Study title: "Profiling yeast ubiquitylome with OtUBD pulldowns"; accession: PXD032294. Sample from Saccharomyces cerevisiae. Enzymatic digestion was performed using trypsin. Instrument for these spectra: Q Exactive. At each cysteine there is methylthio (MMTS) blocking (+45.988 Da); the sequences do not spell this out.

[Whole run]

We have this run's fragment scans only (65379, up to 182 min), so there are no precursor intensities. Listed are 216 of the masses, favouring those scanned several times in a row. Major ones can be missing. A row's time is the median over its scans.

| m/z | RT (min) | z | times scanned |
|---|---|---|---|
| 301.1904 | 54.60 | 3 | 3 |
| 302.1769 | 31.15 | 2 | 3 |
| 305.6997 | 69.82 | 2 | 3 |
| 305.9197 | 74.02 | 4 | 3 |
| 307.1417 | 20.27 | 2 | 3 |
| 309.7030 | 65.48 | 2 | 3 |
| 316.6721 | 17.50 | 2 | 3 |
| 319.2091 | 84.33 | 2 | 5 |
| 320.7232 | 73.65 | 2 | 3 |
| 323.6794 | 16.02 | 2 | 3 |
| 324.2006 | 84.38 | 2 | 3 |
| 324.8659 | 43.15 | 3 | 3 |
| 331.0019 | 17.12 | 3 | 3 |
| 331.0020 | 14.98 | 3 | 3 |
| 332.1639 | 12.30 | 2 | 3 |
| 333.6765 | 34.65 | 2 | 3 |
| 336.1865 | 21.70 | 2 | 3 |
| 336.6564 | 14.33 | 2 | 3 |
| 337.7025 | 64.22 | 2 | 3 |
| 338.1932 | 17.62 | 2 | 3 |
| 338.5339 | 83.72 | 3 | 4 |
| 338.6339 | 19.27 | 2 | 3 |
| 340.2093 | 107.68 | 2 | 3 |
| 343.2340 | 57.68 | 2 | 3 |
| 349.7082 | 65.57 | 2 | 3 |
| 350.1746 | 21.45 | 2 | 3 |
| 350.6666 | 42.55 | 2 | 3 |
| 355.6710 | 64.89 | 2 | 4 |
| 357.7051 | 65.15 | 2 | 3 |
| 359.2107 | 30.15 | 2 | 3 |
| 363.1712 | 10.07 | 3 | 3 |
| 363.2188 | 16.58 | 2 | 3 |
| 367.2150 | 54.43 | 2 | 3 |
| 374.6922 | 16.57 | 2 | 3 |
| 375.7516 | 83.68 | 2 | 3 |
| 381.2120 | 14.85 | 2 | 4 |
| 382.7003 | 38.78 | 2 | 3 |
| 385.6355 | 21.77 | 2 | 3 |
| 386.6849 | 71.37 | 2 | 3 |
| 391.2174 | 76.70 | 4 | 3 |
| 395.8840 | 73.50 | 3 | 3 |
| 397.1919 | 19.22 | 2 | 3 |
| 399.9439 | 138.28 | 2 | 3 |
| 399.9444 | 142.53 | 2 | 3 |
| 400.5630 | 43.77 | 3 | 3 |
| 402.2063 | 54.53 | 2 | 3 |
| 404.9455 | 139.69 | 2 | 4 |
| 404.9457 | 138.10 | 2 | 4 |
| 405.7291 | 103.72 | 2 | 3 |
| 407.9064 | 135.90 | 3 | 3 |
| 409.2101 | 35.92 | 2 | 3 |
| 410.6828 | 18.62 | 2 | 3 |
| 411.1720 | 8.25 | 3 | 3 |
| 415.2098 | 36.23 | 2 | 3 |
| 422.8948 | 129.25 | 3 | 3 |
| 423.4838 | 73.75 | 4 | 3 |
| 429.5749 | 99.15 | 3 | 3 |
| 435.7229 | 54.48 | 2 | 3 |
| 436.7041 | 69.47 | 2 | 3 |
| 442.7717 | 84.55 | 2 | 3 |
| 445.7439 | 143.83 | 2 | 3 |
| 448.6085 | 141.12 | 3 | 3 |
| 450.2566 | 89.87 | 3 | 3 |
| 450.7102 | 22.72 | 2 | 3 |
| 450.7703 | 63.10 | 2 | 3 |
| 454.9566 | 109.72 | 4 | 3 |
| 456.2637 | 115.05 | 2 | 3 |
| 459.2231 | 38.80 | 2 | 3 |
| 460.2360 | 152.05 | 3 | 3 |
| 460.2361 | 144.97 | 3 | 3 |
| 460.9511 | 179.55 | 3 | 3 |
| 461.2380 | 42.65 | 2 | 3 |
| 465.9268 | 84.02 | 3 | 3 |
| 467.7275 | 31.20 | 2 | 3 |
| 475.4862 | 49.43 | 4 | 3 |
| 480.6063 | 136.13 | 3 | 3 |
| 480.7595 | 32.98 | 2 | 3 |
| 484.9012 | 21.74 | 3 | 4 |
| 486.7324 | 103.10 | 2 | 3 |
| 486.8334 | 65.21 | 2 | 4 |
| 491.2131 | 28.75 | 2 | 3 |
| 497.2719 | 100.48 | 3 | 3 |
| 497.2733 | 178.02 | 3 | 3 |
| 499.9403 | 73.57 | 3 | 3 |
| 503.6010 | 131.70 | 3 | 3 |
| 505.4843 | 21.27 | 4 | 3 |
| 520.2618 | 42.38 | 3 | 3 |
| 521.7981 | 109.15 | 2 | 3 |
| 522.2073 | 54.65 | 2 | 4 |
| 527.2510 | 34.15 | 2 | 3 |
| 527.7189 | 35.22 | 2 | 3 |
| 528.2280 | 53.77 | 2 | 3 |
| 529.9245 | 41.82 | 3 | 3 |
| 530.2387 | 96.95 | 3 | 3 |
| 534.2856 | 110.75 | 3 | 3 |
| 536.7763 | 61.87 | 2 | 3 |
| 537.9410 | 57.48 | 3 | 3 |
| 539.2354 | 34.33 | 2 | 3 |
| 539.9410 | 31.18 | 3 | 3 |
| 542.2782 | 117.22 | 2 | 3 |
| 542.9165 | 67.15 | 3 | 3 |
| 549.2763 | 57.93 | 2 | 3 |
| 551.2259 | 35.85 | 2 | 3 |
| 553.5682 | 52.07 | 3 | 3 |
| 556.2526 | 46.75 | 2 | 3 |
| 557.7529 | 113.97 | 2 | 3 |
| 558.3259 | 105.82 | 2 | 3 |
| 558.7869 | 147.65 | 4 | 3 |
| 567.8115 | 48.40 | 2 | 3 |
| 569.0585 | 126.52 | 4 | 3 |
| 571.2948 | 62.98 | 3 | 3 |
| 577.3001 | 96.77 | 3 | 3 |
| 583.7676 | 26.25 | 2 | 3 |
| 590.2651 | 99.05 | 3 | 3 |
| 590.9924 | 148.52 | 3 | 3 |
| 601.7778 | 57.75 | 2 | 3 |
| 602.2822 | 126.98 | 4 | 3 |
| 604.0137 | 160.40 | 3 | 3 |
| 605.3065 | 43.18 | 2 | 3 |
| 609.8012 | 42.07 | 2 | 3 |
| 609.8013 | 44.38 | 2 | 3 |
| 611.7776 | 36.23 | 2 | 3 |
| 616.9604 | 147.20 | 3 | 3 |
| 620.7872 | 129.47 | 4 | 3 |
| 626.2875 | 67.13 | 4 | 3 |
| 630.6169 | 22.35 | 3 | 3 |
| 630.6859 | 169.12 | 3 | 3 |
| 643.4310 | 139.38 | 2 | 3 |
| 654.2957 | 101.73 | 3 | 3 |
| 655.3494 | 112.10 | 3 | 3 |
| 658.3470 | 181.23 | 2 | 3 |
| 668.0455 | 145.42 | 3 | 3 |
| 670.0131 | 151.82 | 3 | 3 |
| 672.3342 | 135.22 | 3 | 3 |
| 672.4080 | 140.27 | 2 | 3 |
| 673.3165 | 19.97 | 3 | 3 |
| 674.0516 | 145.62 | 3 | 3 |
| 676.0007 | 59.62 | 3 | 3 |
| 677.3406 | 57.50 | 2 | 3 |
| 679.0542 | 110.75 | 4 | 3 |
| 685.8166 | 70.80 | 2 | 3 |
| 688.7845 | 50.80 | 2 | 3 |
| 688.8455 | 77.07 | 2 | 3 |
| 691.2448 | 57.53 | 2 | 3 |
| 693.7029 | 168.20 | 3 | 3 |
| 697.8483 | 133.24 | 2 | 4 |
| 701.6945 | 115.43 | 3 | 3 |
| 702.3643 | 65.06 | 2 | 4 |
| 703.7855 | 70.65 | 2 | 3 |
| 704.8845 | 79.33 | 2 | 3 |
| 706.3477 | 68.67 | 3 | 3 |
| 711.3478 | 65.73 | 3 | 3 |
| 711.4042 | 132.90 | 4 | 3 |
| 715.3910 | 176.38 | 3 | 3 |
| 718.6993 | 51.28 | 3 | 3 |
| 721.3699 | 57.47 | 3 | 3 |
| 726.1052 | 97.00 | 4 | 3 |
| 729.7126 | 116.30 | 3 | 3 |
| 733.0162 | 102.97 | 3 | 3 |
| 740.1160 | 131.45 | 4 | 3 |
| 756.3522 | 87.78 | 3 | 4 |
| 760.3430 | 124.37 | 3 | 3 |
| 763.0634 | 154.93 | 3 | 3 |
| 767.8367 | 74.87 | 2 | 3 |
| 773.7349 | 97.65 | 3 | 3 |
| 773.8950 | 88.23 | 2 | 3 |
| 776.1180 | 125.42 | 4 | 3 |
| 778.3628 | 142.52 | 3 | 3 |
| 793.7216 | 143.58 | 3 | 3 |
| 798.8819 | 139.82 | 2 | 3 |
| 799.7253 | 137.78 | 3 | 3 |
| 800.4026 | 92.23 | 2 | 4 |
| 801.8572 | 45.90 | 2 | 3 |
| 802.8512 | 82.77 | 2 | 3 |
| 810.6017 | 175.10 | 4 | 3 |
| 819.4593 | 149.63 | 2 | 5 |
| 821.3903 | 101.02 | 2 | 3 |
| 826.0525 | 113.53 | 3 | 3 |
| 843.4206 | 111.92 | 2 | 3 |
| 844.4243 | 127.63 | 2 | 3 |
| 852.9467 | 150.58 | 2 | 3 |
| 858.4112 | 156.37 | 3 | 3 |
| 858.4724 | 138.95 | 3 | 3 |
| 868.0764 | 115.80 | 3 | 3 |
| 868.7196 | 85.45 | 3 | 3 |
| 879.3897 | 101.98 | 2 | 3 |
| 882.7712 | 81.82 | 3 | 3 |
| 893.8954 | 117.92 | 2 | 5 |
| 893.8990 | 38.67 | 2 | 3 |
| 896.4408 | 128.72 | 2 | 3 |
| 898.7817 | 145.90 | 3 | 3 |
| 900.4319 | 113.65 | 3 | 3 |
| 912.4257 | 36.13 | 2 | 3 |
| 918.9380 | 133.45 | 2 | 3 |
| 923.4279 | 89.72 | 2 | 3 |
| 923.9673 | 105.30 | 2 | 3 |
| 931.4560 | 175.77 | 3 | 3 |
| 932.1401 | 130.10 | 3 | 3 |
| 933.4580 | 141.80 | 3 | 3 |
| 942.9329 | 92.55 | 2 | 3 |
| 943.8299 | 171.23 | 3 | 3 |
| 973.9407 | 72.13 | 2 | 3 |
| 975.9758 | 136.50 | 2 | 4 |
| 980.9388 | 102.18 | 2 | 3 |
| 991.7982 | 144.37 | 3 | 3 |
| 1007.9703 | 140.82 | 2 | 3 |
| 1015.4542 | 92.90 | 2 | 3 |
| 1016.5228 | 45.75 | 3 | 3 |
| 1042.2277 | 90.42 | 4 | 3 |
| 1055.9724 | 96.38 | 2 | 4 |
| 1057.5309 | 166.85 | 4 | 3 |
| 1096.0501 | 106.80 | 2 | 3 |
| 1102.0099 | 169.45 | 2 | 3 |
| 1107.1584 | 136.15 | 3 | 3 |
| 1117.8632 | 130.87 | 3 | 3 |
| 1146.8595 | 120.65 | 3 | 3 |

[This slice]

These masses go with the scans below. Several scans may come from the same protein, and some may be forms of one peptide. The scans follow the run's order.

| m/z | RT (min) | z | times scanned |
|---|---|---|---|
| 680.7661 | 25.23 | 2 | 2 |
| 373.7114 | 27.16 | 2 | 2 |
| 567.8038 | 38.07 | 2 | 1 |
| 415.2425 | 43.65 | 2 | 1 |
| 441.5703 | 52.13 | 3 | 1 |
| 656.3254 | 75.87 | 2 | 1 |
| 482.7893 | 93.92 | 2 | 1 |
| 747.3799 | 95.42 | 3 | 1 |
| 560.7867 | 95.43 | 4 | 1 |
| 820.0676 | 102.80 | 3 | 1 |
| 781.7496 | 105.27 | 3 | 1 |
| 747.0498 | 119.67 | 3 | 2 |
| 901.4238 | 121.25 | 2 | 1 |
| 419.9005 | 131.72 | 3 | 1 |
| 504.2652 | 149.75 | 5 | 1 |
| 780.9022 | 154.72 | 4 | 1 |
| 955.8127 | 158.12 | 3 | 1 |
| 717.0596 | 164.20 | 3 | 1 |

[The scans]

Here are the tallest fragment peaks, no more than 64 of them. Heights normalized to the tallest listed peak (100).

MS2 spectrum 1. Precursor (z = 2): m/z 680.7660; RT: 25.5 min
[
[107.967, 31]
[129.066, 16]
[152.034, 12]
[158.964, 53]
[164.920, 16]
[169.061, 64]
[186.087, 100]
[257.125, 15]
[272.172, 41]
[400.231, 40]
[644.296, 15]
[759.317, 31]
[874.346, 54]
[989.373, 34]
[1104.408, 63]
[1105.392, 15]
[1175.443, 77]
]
Assigned peaks: 169.06 -> b2-NH3, 186.09 -> b2, 257.13 -> b3, 272.17 -> y2, 400.23 -> y3, 644.30 -> y5, 759.32 -> y6, 874.35 -> y7, 989.37 -> y8, 1104.41 -> y9, 1175.44 -> y10
Best hit: GQADDDDEDQPR (0.99)

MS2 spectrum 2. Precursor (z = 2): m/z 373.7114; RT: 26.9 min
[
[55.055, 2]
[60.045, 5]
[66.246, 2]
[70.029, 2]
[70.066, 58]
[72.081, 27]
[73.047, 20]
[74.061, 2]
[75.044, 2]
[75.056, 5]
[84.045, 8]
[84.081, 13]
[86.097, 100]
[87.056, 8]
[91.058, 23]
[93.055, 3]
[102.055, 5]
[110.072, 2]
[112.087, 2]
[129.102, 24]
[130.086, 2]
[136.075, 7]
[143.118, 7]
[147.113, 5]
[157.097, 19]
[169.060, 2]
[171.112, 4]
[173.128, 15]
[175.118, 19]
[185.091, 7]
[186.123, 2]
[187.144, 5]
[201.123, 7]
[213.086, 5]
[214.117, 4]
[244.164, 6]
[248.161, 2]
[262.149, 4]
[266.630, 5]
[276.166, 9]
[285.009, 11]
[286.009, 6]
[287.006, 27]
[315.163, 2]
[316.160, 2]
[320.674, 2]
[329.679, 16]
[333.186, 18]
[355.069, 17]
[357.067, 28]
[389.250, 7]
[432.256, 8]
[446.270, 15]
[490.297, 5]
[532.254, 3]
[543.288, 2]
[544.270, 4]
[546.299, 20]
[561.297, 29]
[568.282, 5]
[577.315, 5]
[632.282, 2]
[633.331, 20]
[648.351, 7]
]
Assigned peaks: 60.05 -> imm(S), 72.08 -> imm(V), 86.10 -> imm(L/I), 87.06 -> imm(N), 112.09 -> imm(R-NH3), 173.13 -> a2, 175.12 -> y1, 201.12 -> b2, 262.15 -> y2, 315.16 -> b3, 316.16 -> y3-NH3, 333.19 -> y3, 432.26 -> y4, 546.30 -> y5, 633.33 -> y6
Best hit: LSNVASR (0.99)

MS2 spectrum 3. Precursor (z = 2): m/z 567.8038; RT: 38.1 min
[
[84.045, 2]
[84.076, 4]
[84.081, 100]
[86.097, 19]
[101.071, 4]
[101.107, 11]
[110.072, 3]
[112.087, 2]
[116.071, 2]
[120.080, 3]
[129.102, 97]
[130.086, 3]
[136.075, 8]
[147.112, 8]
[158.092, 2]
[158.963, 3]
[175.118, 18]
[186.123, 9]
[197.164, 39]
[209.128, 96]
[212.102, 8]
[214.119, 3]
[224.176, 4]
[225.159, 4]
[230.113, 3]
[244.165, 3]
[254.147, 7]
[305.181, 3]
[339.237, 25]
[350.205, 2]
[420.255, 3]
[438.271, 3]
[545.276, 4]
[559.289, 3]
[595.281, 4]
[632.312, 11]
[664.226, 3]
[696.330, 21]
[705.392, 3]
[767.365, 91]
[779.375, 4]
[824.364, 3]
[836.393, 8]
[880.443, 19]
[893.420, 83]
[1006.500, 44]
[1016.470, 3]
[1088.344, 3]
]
Assigned peaks: 84.05 -> imm(Q-NH3), 84.08 -> imm(K-NH3), 86.10 -> imm(L/I), 101.07 -> imm(Q), 101.11 -> a1, 112.09 -> imm(R-NH3), 120.08 -> imm(F), 158.09 -> y1-NH3, 175.12 -> y1, 224.18 -> b2-H2O, 225.16 -> b2-NH3, 545.28 -> y5, 559.29 -> parent-NH3++, 632.31 -> y6, 779.38 -> y7, 836.39 -> y8, 893.42 -> y9, 1006.50 -> y10
Best hit: KLGGFSGQGQR (0.99)

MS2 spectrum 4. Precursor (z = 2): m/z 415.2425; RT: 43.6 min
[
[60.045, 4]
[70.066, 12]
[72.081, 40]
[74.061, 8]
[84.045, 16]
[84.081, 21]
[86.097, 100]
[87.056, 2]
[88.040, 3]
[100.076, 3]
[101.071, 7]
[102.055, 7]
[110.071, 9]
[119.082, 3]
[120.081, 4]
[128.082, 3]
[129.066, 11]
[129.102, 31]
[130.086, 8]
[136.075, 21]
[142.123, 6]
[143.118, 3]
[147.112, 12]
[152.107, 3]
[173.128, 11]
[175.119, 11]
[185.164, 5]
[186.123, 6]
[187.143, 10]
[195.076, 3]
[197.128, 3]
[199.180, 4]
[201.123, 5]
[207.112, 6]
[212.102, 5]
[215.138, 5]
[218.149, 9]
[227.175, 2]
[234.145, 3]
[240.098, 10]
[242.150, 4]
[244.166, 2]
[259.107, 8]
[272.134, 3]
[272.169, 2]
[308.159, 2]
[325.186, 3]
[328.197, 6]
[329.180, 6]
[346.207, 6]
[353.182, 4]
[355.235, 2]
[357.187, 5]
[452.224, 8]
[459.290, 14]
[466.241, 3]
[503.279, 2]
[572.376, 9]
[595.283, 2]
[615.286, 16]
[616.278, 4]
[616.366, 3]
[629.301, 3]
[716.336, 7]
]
Assigned peaks: 84.05 -> imm(E-H2O), 84.08 -> imm(K-NH3), 86.10 -> imm(L/I), 101.07 -> imm(Q), 102.06 -> a1, 129.10 -> y1-H2O, 130.09 -> y1-NH3, 147.11 -> y1, 201.12 -> y2-NH3, 218.15 -> y2, 240.10 -> b2-H2O, 328.20 -> y3-H2O, 329.18 -> y3-NH3, 346.21 -> y3, 353.18 -> b3-H2O, 355.24 -> QIL internal, 459.29 -> y4, 572.38 -> y5
Best hit: EQILQAK (0.50); alternatively EQLLQAK (0.50)

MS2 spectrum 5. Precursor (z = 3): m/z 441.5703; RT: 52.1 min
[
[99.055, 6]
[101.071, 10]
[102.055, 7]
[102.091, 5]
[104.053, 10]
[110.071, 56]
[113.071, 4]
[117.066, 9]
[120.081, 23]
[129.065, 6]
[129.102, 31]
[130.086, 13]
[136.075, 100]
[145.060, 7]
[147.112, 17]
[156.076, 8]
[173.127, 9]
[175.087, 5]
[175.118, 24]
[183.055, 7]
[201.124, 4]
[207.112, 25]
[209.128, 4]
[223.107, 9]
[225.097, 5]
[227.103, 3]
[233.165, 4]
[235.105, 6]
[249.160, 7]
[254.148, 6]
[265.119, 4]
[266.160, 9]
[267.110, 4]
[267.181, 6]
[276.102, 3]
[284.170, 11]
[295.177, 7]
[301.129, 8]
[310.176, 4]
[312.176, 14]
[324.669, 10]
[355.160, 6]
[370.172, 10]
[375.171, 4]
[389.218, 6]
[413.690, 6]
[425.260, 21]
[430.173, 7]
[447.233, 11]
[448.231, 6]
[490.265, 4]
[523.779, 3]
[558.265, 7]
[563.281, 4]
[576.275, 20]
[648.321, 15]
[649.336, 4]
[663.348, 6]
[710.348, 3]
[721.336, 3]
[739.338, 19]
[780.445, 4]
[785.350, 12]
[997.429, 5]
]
Assigned peaks: 101.07 -> imm(Q), 102.06 -> imm(E), 110.07 -> imm(H), 136.08 -> imm(Y), 175.12 -> y1, 249.16 -> a2, 312.18 -> y2, 425.26 -> y3, 523.78 -> y8++, 780.45 -> y6, 785.35 -> b6
Best hit: YLHEQNIIHR (0.99)

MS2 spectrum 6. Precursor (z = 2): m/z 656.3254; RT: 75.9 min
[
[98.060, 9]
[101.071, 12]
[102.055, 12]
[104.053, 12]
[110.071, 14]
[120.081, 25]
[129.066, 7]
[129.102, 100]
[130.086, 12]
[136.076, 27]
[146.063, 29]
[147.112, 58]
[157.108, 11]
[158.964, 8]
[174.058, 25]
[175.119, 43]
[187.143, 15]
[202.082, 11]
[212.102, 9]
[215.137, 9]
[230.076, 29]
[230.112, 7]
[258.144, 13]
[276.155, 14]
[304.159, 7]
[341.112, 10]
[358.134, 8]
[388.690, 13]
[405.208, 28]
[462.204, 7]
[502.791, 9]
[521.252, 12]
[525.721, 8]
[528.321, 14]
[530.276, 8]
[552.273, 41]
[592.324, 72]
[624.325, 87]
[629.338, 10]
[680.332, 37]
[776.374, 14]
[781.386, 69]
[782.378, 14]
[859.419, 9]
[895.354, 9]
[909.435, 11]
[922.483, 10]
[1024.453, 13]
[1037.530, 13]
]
Assigned peaks: 102.06 -> imm(E), 104.05 -> imm(M), 120.08 -> imm(F), 129.10 -> y1-H2O, 130.09 -> y1-NH3, 147.11 -> y1, 258.14 -> y2-H2O, 276.16 -> y2, 388.69 -> b6++, 462.20 -> b7++, 624.33 -> parent-CH4SO++, 629.34 -> b5, 776.37 -> b6, 782.38 -> y6
Best hit: RFPEVM[+15.9949]M[+15.9949]LEK (0.99)

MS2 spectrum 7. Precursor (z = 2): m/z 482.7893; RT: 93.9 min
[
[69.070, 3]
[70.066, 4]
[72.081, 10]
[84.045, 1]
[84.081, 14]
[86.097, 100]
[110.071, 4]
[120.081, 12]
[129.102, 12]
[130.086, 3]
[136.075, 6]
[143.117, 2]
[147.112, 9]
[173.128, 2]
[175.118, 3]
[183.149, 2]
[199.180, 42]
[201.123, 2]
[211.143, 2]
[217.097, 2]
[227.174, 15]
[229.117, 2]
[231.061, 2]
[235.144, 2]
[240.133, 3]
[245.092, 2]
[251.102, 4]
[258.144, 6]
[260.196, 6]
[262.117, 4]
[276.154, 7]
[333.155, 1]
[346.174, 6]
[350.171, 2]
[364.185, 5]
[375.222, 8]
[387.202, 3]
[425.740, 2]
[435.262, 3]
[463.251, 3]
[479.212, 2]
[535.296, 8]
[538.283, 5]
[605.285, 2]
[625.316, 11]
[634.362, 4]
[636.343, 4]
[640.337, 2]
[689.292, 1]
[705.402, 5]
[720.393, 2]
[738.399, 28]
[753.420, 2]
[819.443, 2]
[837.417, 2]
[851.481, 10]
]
Assigned peaks: 72.08 -> imm(V), 84.05 -> imm(E-H2O), 84.08 -> imm(K-NH3), 86.10 -> imm(L/I), 129.10 -> y1-H2O, 130.09 -> y1-NH3, 136.08 -> imm(Y), 147.11 -> y1, 173.13 -> LS-CO internal, 199.18 -> a2, 201.12 -> LS internal, 227.17 -> b2, 229.12 -> VE internal, 251.10 -> SY internal, 258.14 -> y2-H2O, 276.15 -> y2, 346.17 -> LSY-H2O internal, 350.17 -> SYV internal, 364.19 -> LSY internal, 375.22 -> y3, 463.25 -> LSYV internal, 479.21 -> SYVE internal, 538.28 -> y4, 625.32 -> y5, 720.39 -> y6-H2O, 738.40 -> y6, 851.48 -> y7
Best hit: ILLSYVEK (0.99)

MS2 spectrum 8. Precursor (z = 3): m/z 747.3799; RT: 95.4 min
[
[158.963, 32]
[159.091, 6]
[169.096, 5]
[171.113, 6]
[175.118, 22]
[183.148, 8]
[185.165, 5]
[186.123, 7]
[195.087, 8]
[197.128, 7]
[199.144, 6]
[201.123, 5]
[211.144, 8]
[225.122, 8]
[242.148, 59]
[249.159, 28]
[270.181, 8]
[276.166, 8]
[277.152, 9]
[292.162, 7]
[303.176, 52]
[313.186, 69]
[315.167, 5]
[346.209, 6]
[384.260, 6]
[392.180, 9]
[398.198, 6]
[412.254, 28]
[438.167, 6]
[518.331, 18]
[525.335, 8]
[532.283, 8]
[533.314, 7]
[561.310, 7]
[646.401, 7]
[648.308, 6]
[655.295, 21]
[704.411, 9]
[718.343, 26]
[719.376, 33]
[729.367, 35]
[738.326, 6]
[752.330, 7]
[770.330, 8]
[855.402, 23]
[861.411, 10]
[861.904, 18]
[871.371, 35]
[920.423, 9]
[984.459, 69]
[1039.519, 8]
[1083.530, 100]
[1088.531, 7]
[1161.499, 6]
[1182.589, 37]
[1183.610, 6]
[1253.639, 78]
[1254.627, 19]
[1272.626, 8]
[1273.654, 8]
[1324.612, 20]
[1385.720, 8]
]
Assigned peaks: 159.09 -> imm(W), 175.12 -> y1, 249.16 -> a2, 277.15 -> b2, 303.18 -> y2, 718.34 -> y6, 855.40 -> y7, 920.42 -> b7, 1039.52 -> y9, 1088.53 -> b9, 1254.63 -> b11-H2O, 1272.63 -> b11, 1385.72 -> b12
Best hit: YLREDGWPALAIHGDKDQR (0.99)
Looks chimeric with: LQAVVLTDSYETR [z=2] - 242.15 -> b2, 276.17 -> y2, 313.19 -> b3, 412.25 -> b4, 770.33 -> y6, 871.37 -> y7, 984.46 -> y8, 1083.53 -> y9, 1182.59 -> y10, 1253.64 -> y11

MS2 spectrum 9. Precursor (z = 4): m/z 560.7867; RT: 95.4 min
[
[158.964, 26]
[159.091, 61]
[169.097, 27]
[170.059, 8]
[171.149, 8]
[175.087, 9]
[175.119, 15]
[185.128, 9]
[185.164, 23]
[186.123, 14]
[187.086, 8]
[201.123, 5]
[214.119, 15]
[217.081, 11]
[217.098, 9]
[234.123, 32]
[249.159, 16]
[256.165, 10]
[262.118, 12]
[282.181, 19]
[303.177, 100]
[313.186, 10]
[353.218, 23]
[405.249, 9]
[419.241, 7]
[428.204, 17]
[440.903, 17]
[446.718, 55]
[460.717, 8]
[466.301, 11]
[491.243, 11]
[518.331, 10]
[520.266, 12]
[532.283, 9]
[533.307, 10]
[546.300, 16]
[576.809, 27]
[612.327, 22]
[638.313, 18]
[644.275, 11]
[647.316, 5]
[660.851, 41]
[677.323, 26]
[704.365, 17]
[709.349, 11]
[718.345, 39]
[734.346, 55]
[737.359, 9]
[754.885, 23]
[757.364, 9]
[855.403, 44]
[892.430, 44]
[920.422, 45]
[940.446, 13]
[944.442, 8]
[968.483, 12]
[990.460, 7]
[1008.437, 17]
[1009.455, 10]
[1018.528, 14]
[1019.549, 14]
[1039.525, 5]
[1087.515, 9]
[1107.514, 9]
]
The same neutral mass as scan 8, in a different charge state and at about the same time. The peaks in common include scan 8's b7, y1, y2, y6, y7 and y9.
Assigned peaks: 159.09 -> imm(W), 169.10 -> PA internal, 175.12 -> y1, 185.13 -> AL internal, 249.16 -> a2, 256.17 -> ALA internal, 282.18 -> PAL internal, 303.18 -> y2, 353.22 -> PALA internal, 428.20 -> y7++, 440.90 -> y12+++, 460.72 -> b7++, 466.30 -> PALAI internal, 520.27 -> y9++, 546.30 -> y4, 576.81 -> y10++, 612.33 -> y11++, 660.85 -> y12++, 677.32 -> b5, 718.35 -> y6, 734.35 -> b6, 855.40 -> y7, 892.43 -> a7, 920.42 -> b7, 968.48 -> y8, 1039.53 -> y9
Best hit: YLREDGWPALAIHGDKDQR (0.99)

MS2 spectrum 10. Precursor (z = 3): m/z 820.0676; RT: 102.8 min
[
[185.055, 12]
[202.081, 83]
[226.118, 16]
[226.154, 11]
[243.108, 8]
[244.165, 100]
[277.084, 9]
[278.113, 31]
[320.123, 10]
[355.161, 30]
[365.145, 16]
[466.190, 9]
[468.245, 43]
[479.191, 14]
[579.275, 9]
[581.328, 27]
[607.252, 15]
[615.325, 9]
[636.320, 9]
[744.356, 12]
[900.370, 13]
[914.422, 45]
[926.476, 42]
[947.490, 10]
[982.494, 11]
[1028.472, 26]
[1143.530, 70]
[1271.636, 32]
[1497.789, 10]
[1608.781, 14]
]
Assigned peaks: 185.06 -> b2-NH3, 202.08 -> b2, 226.12 -> QP internal, 226.15 -> y2-H2O, 243.11 -> NQ internal, 244.17 -> y2, 278.11 -> NY internal, 355.16 -> PQE internal, 365.15 -> b3, 468.25 -> PQEL internal, 479.19 -> b4, 581.33 -> PQELI internal, 607.25 -> b5, 615.33 -> y5, 636.32 -> y10++, 914.42 -> y7-H2O, 926.48 -> y15++, 1028.47 -> y8-H2O, 1143.53 -> y9, 1271.64 -> y10, 1497.79 -> y12
Best hit: SNYNQPQELIKPNW[+15.9949]DEELPK (0.40)

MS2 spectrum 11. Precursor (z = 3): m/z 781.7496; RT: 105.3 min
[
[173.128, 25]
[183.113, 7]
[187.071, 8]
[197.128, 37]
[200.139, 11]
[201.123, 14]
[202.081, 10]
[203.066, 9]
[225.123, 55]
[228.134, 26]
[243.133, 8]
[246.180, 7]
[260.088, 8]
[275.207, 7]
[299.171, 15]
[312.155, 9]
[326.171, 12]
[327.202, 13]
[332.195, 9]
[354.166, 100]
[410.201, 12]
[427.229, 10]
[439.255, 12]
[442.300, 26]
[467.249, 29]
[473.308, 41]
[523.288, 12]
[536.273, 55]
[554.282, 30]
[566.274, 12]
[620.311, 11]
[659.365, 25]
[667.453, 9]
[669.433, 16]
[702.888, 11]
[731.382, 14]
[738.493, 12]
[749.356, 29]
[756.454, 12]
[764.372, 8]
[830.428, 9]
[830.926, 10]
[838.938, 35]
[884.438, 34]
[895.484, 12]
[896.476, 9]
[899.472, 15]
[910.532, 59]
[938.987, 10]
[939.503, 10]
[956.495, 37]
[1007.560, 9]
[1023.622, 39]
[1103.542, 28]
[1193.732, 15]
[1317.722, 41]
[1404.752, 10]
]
Assigned peaks: 173.13 -> LS-CO internal, 183.11 -> LS-H2O internal, 197.13 -> a2, 200.14 -> IN-CO internal, 201.12 -> LS internal, 202.08 -> NS internal, 225.12 -> b2, 228.13 -> IN internal, 243.13 -> LE internal, 275.21 -> y2, 326.17 -> a3, 327.20 -> PTK internal, 354.17 -> b3, 439.26 -> a4, 467.25 -> b4, 473.31 -> y4, 536.27 -> b5-H2O, 554.28 -> b5, 659.37 -> y12++, 669.43 -> y6, 702.89 -> y13++, 756.45 -> y7, 830.43 -> y16-NH3++, 830.93 -> y16-NH3++ iso1, 838.94 -> y16++, 895.48 -> y17++, 938.99 -> y18++, 1007.56 -> y9, 1317.72 -> y12, 1404.75 -> y13
Best hit: [-17.0265]-QLELSINSASPNVNHSPVPTKK (0.99)

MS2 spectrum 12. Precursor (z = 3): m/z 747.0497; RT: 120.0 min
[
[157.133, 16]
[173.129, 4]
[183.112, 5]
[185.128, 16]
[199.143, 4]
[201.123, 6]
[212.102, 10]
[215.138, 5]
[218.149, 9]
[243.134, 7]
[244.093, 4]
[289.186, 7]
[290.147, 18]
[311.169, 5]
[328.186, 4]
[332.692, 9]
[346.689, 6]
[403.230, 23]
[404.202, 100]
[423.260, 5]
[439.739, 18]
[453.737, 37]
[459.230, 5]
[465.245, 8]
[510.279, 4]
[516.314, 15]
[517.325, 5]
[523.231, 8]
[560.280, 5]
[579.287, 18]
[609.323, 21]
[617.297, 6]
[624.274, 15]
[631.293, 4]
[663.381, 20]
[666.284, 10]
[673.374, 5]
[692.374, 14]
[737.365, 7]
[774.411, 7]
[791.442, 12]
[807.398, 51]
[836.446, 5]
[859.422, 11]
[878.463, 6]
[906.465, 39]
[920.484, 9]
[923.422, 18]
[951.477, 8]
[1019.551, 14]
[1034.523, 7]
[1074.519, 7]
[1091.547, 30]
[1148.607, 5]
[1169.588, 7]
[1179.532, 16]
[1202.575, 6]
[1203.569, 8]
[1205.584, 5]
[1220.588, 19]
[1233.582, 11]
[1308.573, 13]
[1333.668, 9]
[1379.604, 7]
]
Assigned peaks: 453.74 -> b8++, 510.28 -> b9++, 774.41 -> b7-NH3, 791.44 -> b7, 906.47 -> b8, 951.48 -> b17-H2O++, 1019.55 -> b9, 1074.52 -> y10-NH3, 1091.55 -> y10, 1148.61 -> b10, 1202.58 -> y11-H2O, 1203.57 -> y11-NH3, 1220.59 -> y11, 1333.67 -> y12
Best hit: TGKEVLYDLENPINFSVFPG (0.60)

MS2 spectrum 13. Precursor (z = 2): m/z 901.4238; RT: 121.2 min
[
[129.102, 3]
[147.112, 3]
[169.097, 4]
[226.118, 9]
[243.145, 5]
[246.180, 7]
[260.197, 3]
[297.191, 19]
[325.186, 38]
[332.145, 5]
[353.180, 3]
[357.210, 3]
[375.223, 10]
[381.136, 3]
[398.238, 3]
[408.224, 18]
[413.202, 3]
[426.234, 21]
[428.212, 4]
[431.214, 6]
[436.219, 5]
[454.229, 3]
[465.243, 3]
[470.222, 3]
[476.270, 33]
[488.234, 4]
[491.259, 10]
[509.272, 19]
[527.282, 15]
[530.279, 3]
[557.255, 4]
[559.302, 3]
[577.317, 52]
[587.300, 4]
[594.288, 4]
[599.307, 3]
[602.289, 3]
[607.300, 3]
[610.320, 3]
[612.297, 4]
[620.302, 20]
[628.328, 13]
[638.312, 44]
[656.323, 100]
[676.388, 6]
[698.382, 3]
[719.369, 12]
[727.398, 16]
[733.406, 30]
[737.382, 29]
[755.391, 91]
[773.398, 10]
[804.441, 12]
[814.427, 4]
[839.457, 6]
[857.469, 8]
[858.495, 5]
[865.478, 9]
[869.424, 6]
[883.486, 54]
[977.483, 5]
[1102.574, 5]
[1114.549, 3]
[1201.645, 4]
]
Assigned peaks: 325.19 -> a3, 353.18 -> b3, 381.14 -> y3, 436.22 -> b4-CH4SO, 599.31 -> y10-H2O++, 607.30 -> y5, 869.42 -> parent-CH4SO++, 977.48 -> y8, 1114.55 -> y9
Best hit: [-17.0265]-QQLM[+15.9949]STHEQILICGR (0.90)

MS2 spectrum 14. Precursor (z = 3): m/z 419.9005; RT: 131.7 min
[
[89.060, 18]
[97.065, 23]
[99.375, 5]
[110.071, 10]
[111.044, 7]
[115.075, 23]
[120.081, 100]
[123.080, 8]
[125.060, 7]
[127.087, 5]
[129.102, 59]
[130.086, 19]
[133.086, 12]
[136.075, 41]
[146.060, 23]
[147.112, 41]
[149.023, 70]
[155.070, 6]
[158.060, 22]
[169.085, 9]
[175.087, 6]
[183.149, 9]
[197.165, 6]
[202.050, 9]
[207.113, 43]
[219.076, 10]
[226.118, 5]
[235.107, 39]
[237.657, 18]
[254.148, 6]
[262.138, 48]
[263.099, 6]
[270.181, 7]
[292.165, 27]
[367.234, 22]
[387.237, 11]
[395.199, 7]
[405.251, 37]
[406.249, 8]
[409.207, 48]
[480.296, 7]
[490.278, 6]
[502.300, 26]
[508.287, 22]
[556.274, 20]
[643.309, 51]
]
Assigned peaks: 120.08 -> imm(F), 129.10 -> y1-H2O, 130.09 -> y1-NH3, 136.08 -> imm(Y), 147.11 -> y1, 207.11 -> SF-CO internal, 235.11 -> SF internal, 262.14 -> y2, 292.17 -> b2, 387.24 -> b3-H2O, 405.25 -> b3, 409.21 -> y3, 502.30 -> b4, 556.27 -> y4, 643.31 -> y5
Best hit: YKIPLSFFDK (0.99)

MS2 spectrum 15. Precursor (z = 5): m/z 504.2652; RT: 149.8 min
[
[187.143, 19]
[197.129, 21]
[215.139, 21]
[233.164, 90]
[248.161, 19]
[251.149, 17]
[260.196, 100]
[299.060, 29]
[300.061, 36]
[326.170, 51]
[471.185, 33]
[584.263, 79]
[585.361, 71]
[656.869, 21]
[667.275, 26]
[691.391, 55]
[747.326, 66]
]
Assigned peaks: 251.15 -> b2, 260.20 -> y2, 326.17 -> PLD internal, 471.19 -> b4, 584.26 -> b5, 585.36 -> y5, 691.39 -> y12++, 747.33 -> b6
Best hit: IHACLYFIEPTGHYLKPLDLK (0.90)

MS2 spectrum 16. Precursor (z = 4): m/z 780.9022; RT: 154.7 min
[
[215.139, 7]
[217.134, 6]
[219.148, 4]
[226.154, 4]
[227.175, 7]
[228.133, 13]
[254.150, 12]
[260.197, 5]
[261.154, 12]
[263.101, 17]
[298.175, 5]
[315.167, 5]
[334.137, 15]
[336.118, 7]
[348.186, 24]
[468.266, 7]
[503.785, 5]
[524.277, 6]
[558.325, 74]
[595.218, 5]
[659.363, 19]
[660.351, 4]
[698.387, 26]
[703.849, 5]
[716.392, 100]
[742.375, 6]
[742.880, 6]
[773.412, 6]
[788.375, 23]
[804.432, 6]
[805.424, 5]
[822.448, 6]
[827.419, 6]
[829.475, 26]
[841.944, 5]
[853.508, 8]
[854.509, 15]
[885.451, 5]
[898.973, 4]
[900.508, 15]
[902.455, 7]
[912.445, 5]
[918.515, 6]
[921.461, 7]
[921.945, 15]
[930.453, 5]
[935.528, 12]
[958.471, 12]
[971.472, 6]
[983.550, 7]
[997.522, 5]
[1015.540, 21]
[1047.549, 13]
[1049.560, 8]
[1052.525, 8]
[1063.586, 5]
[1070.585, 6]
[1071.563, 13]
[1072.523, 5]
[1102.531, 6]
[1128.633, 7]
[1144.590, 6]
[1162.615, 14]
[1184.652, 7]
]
Assigned peaks: 227.18 -> LI internal, 261.15 -> y2, 263.10 -> FD internal, 298.18 -> PLS internal, 315.17 -> LSN internal, 334.14 -> FDA internal, 348.19 -> y3, 468.27 -> b8++, 503.79 -> b9++, 558.33 -> y5, 659.36 -> y6, 698.39 -> y7-H2O, 716.39 -> y7, 742.38 -> b13++, 742.88 -> b13++ iso1, 804.43 -> b7-H2O, 805.42 -> b7-NH3, 822.45 -> b7, 827.42 -> b15-H2O++, 829.48 -> y8, 900.51 -> y9, 921.46 -> b17-H2O++, 921.95 -> b17-NH3++, 930.45 -> b17++, 935.53 -> b8, 971.47 -> b18-NH3++, 997.52 -> y10-H2O, 1015.54 -> y10, 1102.53 -> b20-NH3++, 1144.59 -> y11-H2O, 1162.62 -> y11
Best hit: QKHSIDLIASENFTSTSVFDALGTPLSNK (0.99)

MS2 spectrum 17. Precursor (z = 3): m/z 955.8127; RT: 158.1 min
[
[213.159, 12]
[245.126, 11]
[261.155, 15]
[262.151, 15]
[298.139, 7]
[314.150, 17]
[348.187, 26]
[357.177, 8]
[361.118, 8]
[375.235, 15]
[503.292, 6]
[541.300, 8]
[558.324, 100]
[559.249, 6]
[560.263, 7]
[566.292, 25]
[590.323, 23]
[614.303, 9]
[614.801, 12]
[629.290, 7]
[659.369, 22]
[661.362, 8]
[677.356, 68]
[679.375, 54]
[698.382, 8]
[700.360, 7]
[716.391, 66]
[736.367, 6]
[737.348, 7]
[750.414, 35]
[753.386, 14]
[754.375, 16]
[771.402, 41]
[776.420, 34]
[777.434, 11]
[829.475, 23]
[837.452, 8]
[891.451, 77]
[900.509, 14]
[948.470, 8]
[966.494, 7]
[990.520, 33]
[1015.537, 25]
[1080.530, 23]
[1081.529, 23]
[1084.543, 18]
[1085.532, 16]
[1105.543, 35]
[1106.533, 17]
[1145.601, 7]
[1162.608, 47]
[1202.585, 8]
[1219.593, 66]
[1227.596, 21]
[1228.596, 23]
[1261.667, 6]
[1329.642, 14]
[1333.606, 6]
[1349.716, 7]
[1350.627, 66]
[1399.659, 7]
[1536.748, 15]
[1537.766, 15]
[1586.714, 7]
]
Assigned peaks: 261.16 -> y2, 348.19 -> y3, 357.18 -> DALG internal, 541.30 -> y5-NH3, 558.32 -> y5, 566.29 -> b5, 614.30 -> b11++, 614.80 -> b11++ iso1, 659.37 -> y6, 661.36 -> b6-H2O, 679.38 -> b6, 698.38 -> y7-H2O, 716.39 -> y7, 750.41 -> b7, 829.48 -> y8, 837.45 -> b8, 900.51 -> y9, 948.47 -> b9-H2O, 966.49 -> b9, 1015.54 -> y10, 1080.53 -> b10, 1081.53 -> b10 iso1, 1162.61 -> y11, 1202.59 -> b23++, 1227.60 -> b11, 1228.60 -> b11 iso1, 1261.67 -> y12
Best hit: HSIDLIASENFTSTSVFDALGTPLSNK as its M+1 isotope (0.60)

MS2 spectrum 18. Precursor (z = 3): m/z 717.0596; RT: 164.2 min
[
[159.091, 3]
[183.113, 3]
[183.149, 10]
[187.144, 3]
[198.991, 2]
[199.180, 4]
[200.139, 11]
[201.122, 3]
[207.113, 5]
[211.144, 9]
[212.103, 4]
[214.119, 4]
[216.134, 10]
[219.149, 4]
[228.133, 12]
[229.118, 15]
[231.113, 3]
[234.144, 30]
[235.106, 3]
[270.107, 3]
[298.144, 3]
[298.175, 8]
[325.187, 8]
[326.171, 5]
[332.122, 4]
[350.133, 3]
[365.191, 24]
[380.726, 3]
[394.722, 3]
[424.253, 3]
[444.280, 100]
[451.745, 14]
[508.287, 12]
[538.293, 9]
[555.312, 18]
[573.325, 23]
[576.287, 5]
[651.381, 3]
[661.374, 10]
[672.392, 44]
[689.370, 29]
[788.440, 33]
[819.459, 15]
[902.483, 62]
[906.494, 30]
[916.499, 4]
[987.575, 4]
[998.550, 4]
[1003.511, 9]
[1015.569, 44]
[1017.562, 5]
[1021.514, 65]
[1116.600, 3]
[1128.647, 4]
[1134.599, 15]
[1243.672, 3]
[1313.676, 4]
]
Assigned peaks: 183.11 -> IS-H2O internal, 183.15 -> PI-CO internal, 200.14 -> a2, 201.12 -> IS internal, 207.11 -> SF-CO internal, 211.14 -> PI internal, 212.10 -> PN internal, 214.12 -> VN internal, 216.13 -> y2-H2O, 228.13 -> b2, 229.12 -> LD internal, 234.14 -> y2, 235.11 -> SF internal, 298.18 -> PIS internal, 325.19 -> PNI internal, 326.17 -> VEP internal, 332.12 -> DSF-H2O internal, 350.13 -> DSF internal, 365.19 -> b3, 394.72 -> b7++, 424.25 -> PNIV internal, 444.28 -> y4, 451.75 -> b8++, 508.29 -> b9++, 538.29 -> PNIVN internal, 555.31 -> y5-H2O, 573.33 -> y5, 576.29 -> b5, 651.38 -> PNIVNL internal, 661.37 -> a6, 672.39 -> y6, 689.37 -> b6, 788.44 -> b7, 819.46 -> y7, 902.48 -> b8, 906.49 -> y8, 987.58 -> a9, 998.55 -> b9-NH3, 1003.51 -> y9-H2O, 1015.57 -> b9, 1021.51 -> y9, 1116.60 -> y10-H2O, 1128.65 -> b10, 1134.60 -> y10, 1243.67 -> b11, 1313.68 -> b12-NH3
Best hit: VQHPNIVNLLDSFVEPISK (0.99)

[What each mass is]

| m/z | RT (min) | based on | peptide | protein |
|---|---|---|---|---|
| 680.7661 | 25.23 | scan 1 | GQADDDDEDQPR | SHP1 |
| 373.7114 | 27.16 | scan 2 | LSNVASR | FET4 |
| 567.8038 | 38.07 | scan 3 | KLGGFSGQGQR | SHP1 |
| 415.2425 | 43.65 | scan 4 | EQILQAK (I or L uncertain) | DUN1 (or a close relative) |
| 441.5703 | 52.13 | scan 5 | YLHEQNIIHR | DUN1 |
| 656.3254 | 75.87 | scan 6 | RFPEVM[+15.9949]M[+15.9949]LEK | FET4 |
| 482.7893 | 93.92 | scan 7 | ILLSYVEK | FET4 |
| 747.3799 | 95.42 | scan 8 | YLREDGWPALAIHGDKDQR | DBP2 |
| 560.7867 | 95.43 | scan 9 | YLREDGWPALAIHGDKDQR | DBP2 |
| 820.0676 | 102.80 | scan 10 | SNYNQPQELIKPNW[+15.9949]DEELPK (only a guess) | DBP2, if the peptide is right |
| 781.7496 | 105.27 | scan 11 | [-17.0265]-QLELSINSASPNVNHSPVPTKK | CDC3 |
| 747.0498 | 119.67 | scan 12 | TGKEVLYDLENPINFSVFPG (uncertain) | SHM2, if the peptide is right |
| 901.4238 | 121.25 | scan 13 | [-17.0265]-QQLM[+15.9949]STHEQILICGR | FET4 |
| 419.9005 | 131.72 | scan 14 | YKIPLSFFDK | MRX12 |
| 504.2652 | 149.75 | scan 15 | IHACLYFIEPTGHYLKPLDLK | CDC3 |
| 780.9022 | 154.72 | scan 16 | QKHSIDLIASENFTSTSVFDALGTPLSNK | SHM2 |
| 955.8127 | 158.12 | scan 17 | HSIDLIASENFTSTSVFDALGTPLSNK as its M+1 isotope (uncertain) | SHM2, if the peptide is right |
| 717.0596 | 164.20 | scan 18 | VQHPNIVNLLDSFVEPISK | DUN1 |

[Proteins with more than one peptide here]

- Scans 1 and 3: 2 peptides of UBX domain-containing protein 1 (SHP1, P34223). These scans cover residues 135-146 and 302-312 of its 423 residues.
- Scans 2, 6, 7 and 13: 4 peptides of Low-affinity Fe(2+) transport protein (FET4, P40988). These scans cover residues 145-159, 215-221 and 535-552 of its 552 residues.
- Scans 4, 5 and 18: 3 peptides of DNA damage response protein kinase DUN1 (DUN1, P39009). These scans cover residues 255-273, 318-327 and 432-438 of its 513 residues. 1 of the peptides could also come from a close relative.
- Scans 11 and 15: 2 peptides of Cell division control protein 3 (CDC3, P32457). These scans cover residues 250-270 and 494-515 of its 520 residues.